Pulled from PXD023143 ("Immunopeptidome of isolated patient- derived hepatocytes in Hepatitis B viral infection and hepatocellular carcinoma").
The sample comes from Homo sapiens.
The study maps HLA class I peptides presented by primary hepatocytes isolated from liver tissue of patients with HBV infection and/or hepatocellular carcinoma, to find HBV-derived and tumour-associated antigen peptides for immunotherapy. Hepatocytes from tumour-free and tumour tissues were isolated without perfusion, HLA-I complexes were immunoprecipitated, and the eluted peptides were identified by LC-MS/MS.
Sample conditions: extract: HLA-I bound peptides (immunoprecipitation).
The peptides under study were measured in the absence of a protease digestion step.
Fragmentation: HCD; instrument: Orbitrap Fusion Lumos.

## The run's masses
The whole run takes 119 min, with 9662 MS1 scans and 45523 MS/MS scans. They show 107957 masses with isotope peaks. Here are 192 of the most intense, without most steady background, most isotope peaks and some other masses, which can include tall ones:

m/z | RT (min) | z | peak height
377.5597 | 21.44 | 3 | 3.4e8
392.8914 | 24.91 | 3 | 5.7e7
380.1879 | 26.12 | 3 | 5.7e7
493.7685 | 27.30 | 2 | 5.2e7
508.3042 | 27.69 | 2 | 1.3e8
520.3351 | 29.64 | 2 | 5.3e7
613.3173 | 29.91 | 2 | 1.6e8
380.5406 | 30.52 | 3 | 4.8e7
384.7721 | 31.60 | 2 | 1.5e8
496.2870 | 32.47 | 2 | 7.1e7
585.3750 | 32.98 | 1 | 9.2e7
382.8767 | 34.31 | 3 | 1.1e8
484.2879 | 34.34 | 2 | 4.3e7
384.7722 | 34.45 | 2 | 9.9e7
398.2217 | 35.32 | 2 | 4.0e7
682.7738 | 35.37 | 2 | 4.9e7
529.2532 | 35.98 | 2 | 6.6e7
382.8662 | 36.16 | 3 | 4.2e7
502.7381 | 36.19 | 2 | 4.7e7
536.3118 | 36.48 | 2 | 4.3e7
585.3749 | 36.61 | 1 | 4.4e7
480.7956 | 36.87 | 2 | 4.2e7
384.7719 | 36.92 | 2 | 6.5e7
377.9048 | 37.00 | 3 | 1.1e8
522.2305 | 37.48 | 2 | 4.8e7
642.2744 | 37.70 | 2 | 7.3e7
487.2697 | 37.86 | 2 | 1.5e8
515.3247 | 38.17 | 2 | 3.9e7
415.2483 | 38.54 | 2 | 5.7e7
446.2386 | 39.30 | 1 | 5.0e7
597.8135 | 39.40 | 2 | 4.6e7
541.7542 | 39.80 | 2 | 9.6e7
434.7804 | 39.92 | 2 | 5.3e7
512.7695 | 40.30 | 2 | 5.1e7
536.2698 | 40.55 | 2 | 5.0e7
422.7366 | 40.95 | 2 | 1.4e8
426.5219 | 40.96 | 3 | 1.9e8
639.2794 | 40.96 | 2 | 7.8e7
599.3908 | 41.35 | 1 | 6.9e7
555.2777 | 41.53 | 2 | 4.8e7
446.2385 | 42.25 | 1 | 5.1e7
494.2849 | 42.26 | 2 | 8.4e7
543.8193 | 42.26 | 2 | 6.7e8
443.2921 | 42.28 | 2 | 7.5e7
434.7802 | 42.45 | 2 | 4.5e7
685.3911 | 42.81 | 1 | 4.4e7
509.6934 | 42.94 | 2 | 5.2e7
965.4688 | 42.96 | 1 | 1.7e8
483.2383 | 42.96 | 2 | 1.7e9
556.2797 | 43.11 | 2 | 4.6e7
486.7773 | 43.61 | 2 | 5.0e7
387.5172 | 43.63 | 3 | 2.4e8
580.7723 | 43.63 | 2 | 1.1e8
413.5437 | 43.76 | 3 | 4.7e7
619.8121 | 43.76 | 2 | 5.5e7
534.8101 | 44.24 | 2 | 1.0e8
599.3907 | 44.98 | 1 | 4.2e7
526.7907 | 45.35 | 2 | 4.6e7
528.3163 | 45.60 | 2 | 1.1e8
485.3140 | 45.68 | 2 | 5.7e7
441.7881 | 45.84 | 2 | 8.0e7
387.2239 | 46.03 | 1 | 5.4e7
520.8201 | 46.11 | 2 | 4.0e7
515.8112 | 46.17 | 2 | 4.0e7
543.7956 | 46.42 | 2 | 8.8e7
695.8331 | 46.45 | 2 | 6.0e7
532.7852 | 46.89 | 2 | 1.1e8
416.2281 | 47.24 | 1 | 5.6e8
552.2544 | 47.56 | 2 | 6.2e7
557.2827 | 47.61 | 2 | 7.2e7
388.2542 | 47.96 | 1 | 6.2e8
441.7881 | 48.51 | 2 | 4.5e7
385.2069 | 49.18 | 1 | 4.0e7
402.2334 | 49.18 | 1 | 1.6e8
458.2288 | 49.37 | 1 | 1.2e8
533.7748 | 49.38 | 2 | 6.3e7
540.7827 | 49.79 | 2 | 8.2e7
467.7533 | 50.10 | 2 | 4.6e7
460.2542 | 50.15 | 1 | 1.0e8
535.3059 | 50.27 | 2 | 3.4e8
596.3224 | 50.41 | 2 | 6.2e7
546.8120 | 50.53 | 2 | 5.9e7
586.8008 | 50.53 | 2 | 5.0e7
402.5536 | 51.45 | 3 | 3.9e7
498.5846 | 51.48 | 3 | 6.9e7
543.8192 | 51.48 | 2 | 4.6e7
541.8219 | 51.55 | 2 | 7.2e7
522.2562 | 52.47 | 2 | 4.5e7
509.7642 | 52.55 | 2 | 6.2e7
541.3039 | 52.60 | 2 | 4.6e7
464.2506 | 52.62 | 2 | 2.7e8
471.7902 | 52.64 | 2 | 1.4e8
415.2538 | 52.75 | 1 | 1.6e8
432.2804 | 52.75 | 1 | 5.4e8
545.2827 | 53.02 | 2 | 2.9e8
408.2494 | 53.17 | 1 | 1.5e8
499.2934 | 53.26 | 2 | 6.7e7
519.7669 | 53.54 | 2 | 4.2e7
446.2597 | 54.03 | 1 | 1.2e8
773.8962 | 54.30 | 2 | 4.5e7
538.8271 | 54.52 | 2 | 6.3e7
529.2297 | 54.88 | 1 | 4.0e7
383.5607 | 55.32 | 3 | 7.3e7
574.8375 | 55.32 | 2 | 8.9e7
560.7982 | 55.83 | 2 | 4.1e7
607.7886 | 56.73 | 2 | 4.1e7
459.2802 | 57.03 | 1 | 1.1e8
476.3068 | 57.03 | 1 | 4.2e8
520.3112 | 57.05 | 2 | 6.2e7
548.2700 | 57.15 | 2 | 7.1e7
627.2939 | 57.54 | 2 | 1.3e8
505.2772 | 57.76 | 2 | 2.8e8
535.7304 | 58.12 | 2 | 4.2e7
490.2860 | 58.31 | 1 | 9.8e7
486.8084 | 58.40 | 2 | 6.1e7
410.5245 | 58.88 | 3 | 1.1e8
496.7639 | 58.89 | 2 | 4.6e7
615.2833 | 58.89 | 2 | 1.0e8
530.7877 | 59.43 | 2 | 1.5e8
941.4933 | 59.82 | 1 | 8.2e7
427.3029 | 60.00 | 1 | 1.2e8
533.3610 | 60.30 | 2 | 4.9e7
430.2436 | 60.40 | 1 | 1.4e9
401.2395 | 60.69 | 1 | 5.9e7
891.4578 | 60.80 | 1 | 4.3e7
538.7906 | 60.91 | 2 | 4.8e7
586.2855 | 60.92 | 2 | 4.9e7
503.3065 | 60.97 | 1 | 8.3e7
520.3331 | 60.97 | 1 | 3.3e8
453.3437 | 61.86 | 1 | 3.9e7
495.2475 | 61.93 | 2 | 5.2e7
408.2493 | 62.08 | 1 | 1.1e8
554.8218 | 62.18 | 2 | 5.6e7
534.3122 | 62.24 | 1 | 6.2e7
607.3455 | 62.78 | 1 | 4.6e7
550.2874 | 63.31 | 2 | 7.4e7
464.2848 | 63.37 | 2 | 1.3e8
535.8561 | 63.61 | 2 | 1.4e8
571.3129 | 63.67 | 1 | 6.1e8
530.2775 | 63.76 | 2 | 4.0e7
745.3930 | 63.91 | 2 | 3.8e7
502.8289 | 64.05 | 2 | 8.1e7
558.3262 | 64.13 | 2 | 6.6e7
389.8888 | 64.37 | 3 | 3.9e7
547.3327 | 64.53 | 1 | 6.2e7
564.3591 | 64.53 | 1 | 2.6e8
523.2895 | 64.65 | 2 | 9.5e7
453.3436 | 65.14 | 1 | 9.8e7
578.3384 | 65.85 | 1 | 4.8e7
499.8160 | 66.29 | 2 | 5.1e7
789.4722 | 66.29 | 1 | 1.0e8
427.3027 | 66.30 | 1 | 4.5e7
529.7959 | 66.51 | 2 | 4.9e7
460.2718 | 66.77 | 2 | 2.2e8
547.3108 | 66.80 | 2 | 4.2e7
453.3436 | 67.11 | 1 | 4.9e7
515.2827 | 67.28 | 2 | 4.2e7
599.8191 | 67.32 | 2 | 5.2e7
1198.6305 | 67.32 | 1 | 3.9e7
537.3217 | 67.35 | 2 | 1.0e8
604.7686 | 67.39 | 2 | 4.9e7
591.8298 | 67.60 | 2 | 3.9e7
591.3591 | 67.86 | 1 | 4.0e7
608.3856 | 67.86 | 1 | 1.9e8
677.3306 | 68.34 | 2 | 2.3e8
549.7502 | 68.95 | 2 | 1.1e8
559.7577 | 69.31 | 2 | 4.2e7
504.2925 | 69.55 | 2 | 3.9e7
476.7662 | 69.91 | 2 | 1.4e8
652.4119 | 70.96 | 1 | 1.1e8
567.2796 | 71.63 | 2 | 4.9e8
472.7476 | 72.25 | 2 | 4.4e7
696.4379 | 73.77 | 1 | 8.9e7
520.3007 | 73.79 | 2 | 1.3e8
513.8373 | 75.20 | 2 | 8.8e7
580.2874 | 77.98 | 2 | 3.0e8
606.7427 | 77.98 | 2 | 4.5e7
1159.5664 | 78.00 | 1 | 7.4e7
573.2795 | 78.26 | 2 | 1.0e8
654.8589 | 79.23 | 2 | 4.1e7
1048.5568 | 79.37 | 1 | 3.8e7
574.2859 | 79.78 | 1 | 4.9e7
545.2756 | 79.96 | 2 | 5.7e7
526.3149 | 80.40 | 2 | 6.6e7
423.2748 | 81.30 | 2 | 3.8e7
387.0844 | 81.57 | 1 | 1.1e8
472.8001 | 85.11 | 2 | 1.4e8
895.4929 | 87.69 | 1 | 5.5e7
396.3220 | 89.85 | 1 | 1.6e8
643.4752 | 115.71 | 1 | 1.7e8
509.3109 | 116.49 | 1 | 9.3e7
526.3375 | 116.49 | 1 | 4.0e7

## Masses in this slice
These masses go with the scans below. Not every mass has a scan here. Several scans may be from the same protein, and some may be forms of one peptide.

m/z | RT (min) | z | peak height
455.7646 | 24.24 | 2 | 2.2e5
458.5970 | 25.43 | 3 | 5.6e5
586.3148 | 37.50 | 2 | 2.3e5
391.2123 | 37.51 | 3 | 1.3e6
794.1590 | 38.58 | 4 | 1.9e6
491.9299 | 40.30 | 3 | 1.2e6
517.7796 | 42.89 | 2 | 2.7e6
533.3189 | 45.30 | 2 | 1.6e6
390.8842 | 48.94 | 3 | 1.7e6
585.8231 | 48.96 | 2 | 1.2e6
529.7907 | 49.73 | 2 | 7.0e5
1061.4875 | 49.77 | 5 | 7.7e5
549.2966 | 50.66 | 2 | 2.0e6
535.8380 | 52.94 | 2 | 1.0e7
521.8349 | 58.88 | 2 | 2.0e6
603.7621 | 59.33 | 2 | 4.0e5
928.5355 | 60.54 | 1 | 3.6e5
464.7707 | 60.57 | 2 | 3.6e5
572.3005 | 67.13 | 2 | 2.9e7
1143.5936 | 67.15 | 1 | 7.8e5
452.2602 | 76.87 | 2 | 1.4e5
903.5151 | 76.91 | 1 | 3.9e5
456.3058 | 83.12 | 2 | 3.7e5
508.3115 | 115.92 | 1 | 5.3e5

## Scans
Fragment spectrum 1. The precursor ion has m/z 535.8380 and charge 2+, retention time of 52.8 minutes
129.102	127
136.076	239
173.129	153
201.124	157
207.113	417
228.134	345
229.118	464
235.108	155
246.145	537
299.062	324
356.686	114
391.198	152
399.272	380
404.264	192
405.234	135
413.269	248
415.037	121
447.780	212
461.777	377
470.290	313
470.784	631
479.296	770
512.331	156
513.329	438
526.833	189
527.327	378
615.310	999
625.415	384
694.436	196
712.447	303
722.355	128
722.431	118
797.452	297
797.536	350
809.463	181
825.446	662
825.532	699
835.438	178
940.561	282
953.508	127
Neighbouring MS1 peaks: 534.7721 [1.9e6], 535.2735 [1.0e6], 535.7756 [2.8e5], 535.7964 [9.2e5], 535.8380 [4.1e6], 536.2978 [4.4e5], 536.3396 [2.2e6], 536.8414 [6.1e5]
Labelled peaks:
m/z 246.145: y2
m/z 479.296: y8(2+)
m/z 512.331: b4
m/z 625.415: b5
m/z 712.447: b6
m/z 825.532: b7
m/z 413.269: b7(2+)
m/z 470.290: b8(2+)
m/z 228.134: y2-18
m/z 229.118: y2-17
m/z 940.561: y8-17
m/z 470.784: y8-17(2+)
m/z 694.436: b6-18
m/z 404.264: b7-18(2+)
m/z 461.777: b8-17(2+)
m/z 797.536: a7
m/z 526.833: prec-18(2+)
m/z 527.327: prec-17(2+)
m/z 173.129: internal LS-28
m/z 201.124: internal LS
Top candidate: IRNKLSLNL [very high, 98%]

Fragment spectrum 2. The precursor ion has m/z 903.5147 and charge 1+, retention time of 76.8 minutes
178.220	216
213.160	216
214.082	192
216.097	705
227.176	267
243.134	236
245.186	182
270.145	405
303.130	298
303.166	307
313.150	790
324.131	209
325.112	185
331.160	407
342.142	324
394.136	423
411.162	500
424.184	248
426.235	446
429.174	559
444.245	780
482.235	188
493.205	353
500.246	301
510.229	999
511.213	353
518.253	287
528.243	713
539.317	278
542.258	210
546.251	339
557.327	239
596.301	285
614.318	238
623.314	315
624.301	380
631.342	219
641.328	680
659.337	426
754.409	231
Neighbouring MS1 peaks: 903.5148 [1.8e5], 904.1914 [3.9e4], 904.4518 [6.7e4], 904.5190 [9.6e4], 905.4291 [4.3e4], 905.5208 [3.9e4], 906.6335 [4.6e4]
Labelled peaks:
m/z 245.186: y2
m/z 216.097: b2
m/z 303.130: b3
m/z 546.251: b6
m/z 659.337: b7
m/z 227.176: y2-18
m/z 342.142: b4-18
m/z 429.174: b5-18
m/z 528.243: b6-18
m/z 641.328: b7-18
m/z 754.409: b8-18
m/z 518.253: a6
m/z 631.342: a7
m/z 331.160: internal SGSV
Top candidate: SQSGSVLLL [high, 90%]

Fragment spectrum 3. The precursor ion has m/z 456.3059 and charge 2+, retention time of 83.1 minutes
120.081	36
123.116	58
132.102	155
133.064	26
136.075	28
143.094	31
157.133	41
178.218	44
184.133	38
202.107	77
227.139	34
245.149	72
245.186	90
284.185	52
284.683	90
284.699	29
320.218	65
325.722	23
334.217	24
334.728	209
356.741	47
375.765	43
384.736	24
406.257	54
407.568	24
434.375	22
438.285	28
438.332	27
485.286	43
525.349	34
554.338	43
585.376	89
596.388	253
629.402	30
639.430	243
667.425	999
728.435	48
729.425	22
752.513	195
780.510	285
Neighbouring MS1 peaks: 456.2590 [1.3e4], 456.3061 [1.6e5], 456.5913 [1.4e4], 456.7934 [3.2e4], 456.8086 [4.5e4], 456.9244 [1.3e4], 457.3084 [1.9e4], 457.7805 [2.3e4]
Labelled peaks:
m/z 132.102: y1
m/z 245.186: y2
m/z 525.349: b5
m/z 596.388: b6
m/z 667.425: b7
m/z 334.217: b7(2+)
m/z 780.510: b8
m/z 157.133: a2
m/z 639.430: a7
m/z 752.513: a8
Top candidate: ALRALAAIL [moderate, 70%] or ARALLAALL [very low, 25%]
More than one peptide fits the precursor and some of the fragments.

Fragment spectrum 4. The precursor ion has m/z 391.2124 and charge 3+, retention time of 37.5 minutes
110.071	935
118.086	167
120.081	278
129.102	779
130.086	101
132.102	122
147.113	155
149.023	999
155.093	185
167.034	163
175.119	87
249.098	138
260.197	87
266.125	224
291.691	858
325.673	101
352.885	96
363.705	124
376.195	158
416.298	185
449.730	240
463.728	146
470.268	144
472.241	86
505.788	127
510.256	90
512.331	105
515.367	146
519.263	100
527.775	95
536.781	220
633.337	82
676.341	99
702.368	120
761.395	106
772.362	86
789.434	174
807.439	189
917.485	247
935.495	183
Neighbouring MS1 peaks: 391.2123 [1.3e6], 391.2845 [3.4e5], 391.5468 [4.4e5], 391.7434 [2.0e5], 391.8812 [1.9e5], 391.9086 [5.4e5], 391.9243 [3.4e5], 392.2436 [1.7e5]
Labelled peaks:
m/z 118.086: y1
m/z 266.125: b2
m/z 325.673: b5(2+)
m/z 463.728: b7(2+)
m/z 527.775: b8(2+)
m/z 249.098: b2-17
m/z 519.263: b8-17(2+)
m/z 110.071: imm H
m/z 120.081: imm F
Top candidate: HQIDREFKV [very high, 99%]

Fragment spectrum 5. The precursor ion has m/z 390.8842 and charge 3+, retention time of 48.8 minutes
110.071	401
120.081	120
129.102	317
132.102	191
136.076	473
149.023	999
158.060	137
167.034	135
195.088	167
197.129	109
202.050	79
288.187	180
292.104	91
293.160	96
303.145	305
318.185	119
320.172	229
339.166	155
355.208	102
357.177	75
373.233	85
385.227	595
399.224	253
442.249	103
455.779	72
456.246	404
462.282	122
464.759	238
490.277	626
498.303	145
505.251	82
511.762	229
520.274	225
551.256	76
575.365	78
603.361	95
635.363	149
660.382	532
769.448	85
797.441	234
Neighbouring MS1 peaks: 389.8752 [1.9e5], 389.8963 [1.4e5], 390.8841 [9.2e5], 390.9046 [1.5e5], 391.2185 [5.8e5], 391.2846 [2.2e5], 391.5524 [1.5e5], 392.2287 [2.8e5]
Labelled peaks:
m/z 132.102: y1
m/z 320.172: b2
m/z 490.277: b4
m/z 603.361: b5
m/z 660.382: b6
m/z 797.441: b7
m/z 399.224: b7(2+)
m/z 456.246: b8(2+)
m/z 520.274: b9(2+)
m/z 357.177: y3-17
m/z 551.256: y5-17
m/z 303.145: b2-17
m/z 511.762: b9-17(2+)
m/z 462.282: a4
m/z 575.365: a5
m/z 769.448: a7
m/z 195.088: internal GH
m/z 110.071: imm H
m/z 136.076: imm Y
Top candidate: YRLGLGHNQI [very high, 99%]

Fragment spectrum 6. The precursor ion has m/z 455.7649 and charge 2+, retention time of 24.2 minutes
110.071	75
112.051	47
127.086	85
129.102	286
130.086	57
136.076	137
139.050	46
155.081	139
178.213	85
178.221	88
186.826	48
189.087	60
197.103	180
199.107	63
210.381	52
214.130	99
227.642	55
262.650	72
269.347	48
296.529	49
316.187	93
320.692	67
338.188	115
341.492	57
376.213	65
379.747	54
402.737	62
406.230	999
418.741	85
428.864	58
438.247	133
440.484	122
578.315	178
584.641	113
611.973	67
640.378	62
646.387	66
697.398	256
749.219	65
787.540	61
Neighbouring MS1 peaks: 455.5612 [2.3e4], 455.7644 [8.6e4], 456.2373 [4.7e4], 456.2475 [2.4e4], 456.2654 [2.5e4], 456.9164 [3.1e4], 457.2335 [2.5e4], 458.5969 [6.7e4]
Labelled peaks:
m/z 316.187: y3
m/z 640.378: y6
m/z 320.692: y6(2+)
m/z 697.398: y7
m/z 214.130: b2
m/z 227.642: y4-18(2+)
m/z 418.741: y8-17(2+)
m/z 197.103: b2-17
m/z 578.315: b6-17
m/z 338.188: b7-17(2+)
Top candidate: GRGPARPTV [moderate, 75%] or another sequence or form [very low, 25%]

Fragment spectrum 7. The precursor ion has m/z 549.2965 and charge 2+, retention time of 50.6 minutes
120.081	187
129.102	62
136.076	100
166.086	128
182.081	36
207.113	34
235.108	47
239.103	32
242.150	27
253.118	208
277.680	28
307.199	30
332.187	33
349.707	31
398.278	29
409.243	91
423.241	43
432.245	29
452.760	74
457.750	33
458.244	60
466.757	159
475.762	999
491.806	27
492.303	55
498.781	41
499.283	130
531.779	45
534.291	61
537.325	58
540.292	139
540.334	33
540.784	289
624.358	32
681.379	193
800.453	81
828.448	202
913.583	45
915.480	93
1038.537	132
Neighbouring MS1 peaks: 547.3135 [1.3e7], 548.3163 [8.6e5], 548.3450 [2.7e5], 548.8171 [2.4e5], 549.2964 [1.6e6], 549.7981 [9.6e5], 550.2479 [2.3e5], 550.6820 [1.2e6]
Labelled peaks:
m/z 166.086: y1
m/z 253.118: y2
m/z 277.680: b4(2+)
m/z 349.707: b6(2+)
m/z 423.241: b7(2+)
m/z 466.757: b8(2+)
m/z 235.108: y2-18
m/z 537.325: b4-17
m/z 624.358: b5-17
m/z 681.379: b6-17
m/z 828.448: b7-17
m/z 915.480: b8-17
m/z 457.750: b8-18(2+)
m/z 458.244: b8-17(2+)
m/z 540.292: prec-18(2+)
m/z 540.784: prec-17(2+)
m/z 242.150: internal IQ
m/z 120.081: imm F
Top candidate: RRIQSGFSF [very high, 99%]

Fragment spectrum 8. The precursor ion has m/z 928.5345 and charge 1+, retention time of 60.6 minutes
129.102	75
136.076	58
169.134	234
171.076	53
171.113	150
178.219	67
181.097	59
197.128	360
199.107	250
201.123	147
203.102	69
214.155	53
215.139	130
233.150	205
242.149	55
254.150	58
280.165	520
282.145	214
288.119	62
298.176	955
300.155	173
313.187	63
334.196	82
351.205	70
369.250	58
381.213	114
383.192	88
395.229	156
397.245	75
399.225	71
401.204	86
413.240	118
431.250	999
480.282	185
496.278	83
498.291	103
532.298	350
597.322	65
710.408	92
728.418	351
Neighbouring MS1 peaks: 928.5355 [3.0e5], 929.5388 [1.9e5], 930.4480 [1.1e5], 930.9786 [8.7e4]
Labelled peaks:
m/z 233.150: y2
m/z 334.196: y3
m/z 431.250: y4
m/z 532.298: y5
m/z 728.418: y7
m/z 201.123: b2
m/z 298.176: b3
m/z 397.245: b4
m/z 498.291: b5
m/z 215.139: y2-18
m/z 413.240: y4-18
m/z 710.408: y7-18
m/z 480.282: b5-18
m/z 369.250: a4
m/z 169.134: internal PV-28
m/z 171.113: internal TP-28
m/z 181.097: internal TP-18
m/z 197.128: internal PV
m/z 199.107: internal TP
m/z 203.102: internal TT
m/z 282.145: internal TPT-18
m/z 300.155: internal TPT
m/z 395.229: internal PVTP
m/z 399.225: internal TPVT
m/z 401.204: internal TPTT
m/z 496.278: internal PVTPT
m/z 597.322: internal PVTPTT
Top candidate: VTPVTPTTL [very high, 99%]

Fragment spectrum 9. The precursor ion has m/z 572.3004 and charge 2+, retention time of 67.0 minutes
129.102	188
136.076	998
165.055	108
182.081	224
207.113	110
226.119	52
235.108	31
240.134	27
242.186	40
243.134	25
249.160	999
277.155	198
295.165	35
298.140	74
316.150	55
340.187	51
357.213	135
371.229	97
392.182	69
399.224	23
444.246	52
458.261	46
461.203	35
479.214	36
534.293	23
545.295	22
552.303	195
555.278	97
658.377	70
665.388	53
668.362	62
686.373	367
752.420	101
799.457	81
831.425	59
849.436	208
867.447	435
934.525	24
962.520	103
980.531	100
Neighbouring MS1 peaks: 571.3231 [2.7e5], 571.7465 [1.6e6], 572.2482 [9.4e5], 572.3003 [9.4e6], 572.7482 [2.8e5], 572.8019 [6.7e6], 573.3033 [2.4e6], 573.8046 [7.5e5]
Labelled peaks:
m/z 182.081: y1
m/z 295.165: y2
m/z 552.303: y4
m/z 665.388: y5
m/z 752.420: y6
m/z 867.447: y7
m/z 980.531: y8
m/z 277.155: b2
m/z 392.182: b3
m/z 479.214: b4
m/z 849.436: b7
m/z 962.520: b8
m/z 534.293: y4-18
m/z 461.203: b4-18
m/z 831.425: b7-18
m/z 249.160: a2
m/z 934.525: a8
m/z 242.186: internal IK
m/z 243.134: internal EL
m/z 298.140: internal LDS-18
m/z 316.150: internal LDS
m/z 371.229: internal IKE
m/z 444.246: internal DSIK
m/z 458.261: internal SIKE
m/z 136.076: imm Y
Top candidate: YLDSIKELY [very high, 99%]

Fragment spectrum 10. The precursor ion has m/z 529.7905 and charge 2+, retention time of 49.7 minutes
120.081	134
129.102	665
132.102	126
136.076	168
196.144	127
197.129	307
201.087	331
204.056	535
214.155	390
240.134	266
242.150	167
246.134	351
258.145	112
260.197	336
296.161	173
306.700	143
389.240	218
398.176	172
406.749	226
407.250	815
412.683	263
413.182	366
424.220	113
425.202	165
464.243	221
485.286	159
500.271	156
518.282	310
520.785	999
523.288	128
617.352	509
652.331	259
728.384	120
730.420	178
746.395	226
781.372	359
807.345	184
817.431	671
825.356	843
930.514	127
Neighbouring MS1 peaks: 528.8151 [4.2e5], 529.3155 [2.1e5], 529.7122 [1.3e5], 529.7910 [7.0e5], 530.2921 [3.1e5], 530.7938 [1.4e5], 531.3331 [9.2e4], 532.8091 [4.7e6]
Labelled peaks:
m/z 132.102: y1
m/z 260.197: y2
m/z 389.240: y3
m/z 518.282: y4
m/z 617.352: y5
m/z 746.395: y6
m/z 817.431: y7
m/z 930.514: y8
m/z 242.150: b2
m/z 464.243: b8(2+)
m/z 500.271: y4-18
m/z 728.384: y6-18
m/z 296.161: b3-17
m/z 424.220: b4-18
m/z 425.202: b4-17
m/z 523.288: b5-18
m/z 652.331: b6-18
m/z 781.372: b7-18
m/z 214.155: a2
m/z 520.785: prec-18(2+)
m/z 201.087: internal AE
m/z 240.134: internal EK-18
m/z 258.145: internal EK
Top candidate: QLAEVEEKI [very high, 99%]

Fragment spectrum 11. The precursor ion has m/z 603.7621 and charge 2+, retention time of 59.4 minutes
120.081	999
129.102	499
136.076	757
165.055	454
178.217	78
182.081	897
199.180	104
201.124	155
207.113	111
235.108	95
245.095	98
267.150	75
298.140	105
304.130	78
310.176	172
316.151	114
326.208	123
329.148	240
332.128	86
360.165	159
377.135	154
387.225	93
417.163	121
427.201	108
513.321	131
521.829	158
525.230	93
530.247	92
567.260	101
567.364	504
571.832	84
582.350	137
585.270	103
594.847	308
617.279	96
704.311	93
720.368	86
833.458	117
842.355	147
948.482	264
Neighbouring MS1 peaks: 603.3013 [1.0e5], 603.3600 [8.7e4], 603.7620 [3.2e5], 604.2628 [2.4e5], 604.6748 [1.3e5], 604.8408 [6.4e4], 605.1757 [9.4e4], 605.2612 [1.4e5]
Labelled peaks:
m/z 182.081: y1
m/z 329.148: y2
m/z 201.124: b2
m/z 316.151: b3
m/z 530.247: b5
m/z 617.279: b6
m/z 704.311: b7
m/z 298.140: b3-18
m/z 207.113: internal SF-28
m/z 235.108: internal SF
m/z 417.163: internal SDVD
m/z 120.081: imm F
m/z 136.076: imm Y
Top candidate: LSDVDSSSSFY [very high, 99%]

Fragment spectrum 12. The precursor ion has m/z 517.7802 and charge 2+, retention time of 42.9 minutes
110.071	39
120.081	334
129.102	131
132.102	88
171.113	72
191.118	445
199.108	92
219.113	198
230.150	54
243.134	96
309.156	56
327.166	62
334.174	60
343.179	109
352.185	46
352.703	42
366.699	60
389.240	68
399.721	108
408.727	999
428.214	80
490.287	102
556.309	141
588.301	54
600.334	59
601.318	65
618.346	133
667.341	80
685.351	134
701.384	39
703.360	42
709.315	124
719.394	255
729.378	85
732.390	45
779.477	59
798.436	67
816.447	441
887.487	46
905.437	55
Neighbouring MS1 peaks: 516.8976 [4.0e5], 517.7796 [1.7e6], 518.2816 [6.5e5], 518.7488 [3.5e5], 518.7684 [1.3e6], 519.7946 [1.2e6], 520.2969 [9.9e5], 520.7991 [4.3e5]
Labelled peaks:
m/z 132.102: y1
m/z 389.240: y3
m/z 490.287: y4
m/z 618.346: y5
m/z 719.394: y6
m/z 816.447: y7
m/z 408.727: y7(2+)
m/z 887.487: y8
m/z 219.113: b2
m/z 243.134: y2-18
m/z 600.334: y5-18
m/z 601.318: y5-17
m/z 701.384: y6-18
m/z 798.436: y7-18
m/z 399.721: y7-18(2+)
m/z 191.118: a2
m/z 171.113: internal PT-28
m/z 199.108: internal PT
m/z 230.150: internal TK
m/z 309.156: internal PTQ-18
m/z 327.166: internal PTQ
m/z 428.214: internal PTQT
m/z 556.309: internal PTQTK
m/z 685.351: internal PTQTKE
m/z 120.081: imm F
Top candidate: FAPTQTKEL [very high, 99%]

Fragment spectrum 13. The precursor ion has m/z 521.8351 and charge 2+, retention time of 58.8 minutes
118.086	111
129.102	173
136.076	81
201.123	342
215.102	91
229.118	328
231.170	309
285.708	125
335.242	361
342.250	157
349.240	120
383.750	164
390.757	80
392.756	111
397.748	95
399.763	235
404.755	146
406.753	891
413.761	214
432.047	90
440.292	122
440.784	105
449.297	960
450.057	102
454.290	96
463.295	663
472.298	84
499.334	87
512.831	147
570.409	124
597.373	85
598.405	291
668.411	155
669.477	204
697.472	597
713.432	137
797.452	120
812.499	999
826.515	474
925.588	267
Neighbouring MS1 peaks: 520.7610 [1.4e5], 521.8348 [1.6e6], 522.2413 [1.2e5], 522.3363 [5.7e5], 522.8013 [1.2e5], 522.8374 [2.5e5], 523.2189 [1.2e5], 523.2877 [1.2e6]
Labelled peaks:
m/z 118.086: y1
m/z 231.170: y2
m/z 499.334: b4
m/z 598.405: b5
m/z 697.472: b6
m/z 349.240: b6(2+)
m/z 812.499: b7
m/z 406.753: b7(2+)
m/z 925.588: b8
m/z 463.295: b8(2+)
m/z 397.748: b7-18(2+)
m/z 454.290: b8-18(2+)
m/z 570.409: a5
m/z 669.477: a6
m/z 512.831: prec-18(2+)
m/z 201.123: internal TV
m/z 215.102: internal VD
m/z 229.118: internal DL
Top candidate: RIKTVVDLV [very high, 99%]

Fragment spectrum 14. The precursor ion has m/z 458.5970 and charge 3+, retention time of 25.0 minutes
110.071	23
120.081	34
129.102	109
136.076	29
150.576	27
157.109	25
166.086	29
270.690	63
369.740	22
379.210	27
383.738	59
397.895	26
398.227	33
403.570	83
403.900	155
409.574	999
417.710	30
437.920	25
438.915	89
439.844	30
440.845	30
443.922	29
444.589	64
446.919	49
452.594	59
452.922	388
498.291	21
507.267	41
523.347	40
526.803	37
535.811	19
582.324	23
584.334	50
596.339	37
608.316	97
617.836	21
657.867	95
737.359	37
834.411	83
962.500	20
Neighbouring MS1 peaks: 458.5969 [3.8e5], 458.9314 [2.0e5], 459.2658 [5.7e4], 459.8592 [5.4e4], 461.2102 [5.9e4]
Labelled peaks:
m/z 166.086: y1
m/z 379.210: y3
m/z 507.267: y4
m/z 608.316: y5
m/z 737.359: y6
m/z 834.411: y7
m/z 417.710: y7(2+)
m/z 962.500: y8
m/z 157.109: b2(2+)
m/z 270.690: b4(2+)
m/z 383.738: b6(2+)
m/z 498.291: b8(2+)
m/z 526.803: b9(2+)
m/z 523.347: b4-17
m/z 596.339: b10-17(2+)
m/z 452.594: prec-18(3+)
m/z 452.922: prec-17(3+)
m/z 120.081: imm F
Top candidate: RRVKPETQGRF [very high, 99%]

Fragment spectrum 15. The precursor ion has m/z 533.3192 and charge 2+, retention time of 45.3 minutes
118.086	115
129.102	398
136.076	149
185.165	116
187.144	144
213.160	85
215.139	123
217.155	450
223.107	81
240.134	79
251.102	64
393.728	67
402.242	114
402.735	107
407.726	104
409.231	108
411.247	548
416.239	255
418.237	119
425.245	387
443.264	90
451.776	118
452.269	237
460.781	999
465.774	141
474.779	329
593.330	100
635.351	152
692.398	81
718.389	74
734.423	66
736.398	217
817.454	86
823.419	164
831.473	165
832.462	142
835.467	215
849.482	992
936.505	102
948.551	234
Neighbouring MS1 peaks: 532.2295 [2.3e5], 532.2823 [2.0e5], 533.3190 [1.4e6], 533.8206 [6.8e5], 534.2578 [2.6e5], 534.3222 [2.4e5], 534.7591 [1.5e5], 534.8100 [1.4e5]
Labelled peaks:
m/z 118.086: y1
m/z 217.155: y2
m/z 635.351: b5
m/z 736.398: b6
m/z 849.482: b7
m/z 425.245: b7(2+)
m/z 948.551: b8
m/z 474.779: b8(2+)
m/z 240.134: b2-17
m/z 718.389: b6-18
m/z 831.473: b7-18
m/z 832.462: b7-17
m/z 416.239: b7-18(2+)
m/z 465.774: b8-18(2+)
m/z 185.165: internal LV-28
m/z 187.144: internal TL-28
m/z 213.160: internal LV
m/z 215.139: internal TL
m/z 223.107: internal SY-28
m/z 251.102: internal SY
m/z 136.076: imm Y
Top candidate: KQKSYTLVV [very high, 99%]

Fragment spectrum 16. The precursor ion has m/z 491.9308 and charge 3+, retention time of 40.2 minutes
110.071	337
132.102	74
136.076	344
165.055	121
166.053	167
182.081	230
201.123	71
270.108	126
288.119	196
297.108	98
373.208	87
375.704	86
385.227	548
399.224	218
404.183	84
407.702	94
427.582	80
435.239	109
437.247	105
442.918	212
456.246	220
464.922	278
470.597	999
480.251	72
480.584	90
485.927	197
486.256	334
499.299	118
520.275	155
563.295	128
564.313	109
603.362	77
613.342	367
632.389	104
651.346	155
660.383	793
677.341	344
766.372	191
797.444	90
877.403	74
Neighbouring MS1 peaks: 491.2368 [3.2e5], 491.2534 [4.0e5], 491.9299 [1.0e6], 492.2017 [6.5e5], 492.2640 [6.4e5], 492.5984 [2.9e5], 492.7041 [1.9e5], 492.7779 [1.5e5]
Against scan 5, this peptide measures about 303.14 Da heavier. The peaks in common include scan 5's b5, b6, b7, b7(2+), b8(2+) and b9(2+). Shifted by that mass: scan 5's y1 to 435.239 (y3 here).
Labelled peaks:
m/z 166.053: y1
m/z 435.239: y3
m/z 563.295: y4
m/z 677.341: y5
m/z 407.702: y6(2+)
m/z 603.362: b5
m/z 660.383: b6
m/z 797.444: b7
m/z 399.224: b7(2+)
m/z 456.246: b8(2+)
m/z 520.275: b9(2+)
m/z 499.299: y4-64
m/z 613.342: y5-64
m/z 375.704: y6-64(2+)
m/z 632.389: a6
m/z 470.597: prec-64(3+)
m/z 485.927: prec-18(3+)
m/z 486.256: prec-17(3+)
m/z 110.071: imm H
m/z 136.076: imm Y
Top candidate: YRLGLGHNQIRM[Oxidation] [very high, 99%]

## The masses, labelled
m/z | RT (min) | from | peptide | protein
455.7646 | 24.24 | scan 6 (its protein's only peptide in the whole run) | GRGPARPTV (uncertain) | INKA2, if the peptide is right (rests on one peptide)
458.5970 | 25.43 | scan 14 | RRVKPETQGRF | SIGLEC5 (or a close relative)
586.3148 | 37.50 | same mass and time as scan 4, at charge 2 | HQIDREFKV | ACAD11
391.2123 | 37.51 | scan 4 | HQIDREFKV | ACAD11
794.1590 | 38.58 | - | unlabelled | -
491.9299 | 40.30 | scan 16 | YRLGLGHNQIRM[Oxidation] | BGN
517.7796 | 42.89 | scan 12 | FAPTQTKEL | EPB41L2
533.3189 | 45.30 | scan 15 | KQKSYTLVV | EPB41L2
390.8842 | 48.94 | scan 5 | YRLGLGHNQI | BGN
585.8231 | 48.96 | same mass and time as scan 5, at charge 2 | YRLGLGHNQI | BGN
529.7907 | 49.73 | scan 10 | QLAEVEEKI | SNX2 (or a close relative)
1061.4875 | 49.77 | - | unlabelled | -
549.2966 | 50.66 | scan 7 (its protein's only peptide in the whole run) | RRIQSGFSF | RMDN3 (rests on one peptide)
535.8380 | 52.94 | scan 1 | IRNKLSLNL | ADORA3
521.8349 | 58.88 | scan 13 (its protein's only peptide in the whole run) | RIKTVVDLV | RAD51D (rests on one peptide)
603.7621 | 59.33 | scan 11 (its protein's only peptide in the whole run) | LSDVDSSSSFY | WDR72 (rests on one peptide)
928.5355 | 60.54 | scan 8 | VTPVTPTTL | SNX2
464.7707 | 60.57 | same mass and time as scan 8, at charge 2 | VTPVTPTTL | SNX2
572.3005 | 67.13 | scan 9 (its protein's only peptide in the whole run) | YLDSIKELY | SERPINA11 (rests on one peptide)
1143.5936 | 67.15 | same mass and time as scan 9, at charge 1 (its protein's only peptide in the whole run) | YLDSIKELY | SERPINA11 (rests on one peptide)
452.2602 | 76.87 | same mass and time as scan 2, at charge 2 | SQSGSVLLL | SIGLEC5
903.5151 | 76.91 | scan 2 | SQSGSVLLL | SIGLEC5
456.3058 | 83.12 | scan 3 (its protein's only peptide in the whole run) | ALRALAAIL (uncertain) | TMEM53, if the peptide is right (rests on one peptide)
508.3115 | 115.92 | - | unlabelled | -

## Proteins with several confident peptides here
- Scans 2 and 14: 2 peptides of Sialic acid-binding Ig-like lectin 5 (SIGLEC5, O15389). These scans cover residues 80-90 and 418-426 of its 551 residues. 1 of the peptides could also come from a close relative.
- Scans 5 and 16: 2 peptides of Biglycan (BGN, P21810). These scans cover residues 256-267 of its 368 residues.
- Scans 8 and 10: 2 peptides of Sorting nexin-2 (SNX2, O60749). These scans cover residues 100-108 and 366-374 of its 519 residues. 1 of the peptides could also come from a close relative.
- Scans 12 and 15: 2 peptides of Band 4.1-like protein 2 (EPB41L2, O43491). These scans cover residues 84-92 and 363-371 of its 1005 residues.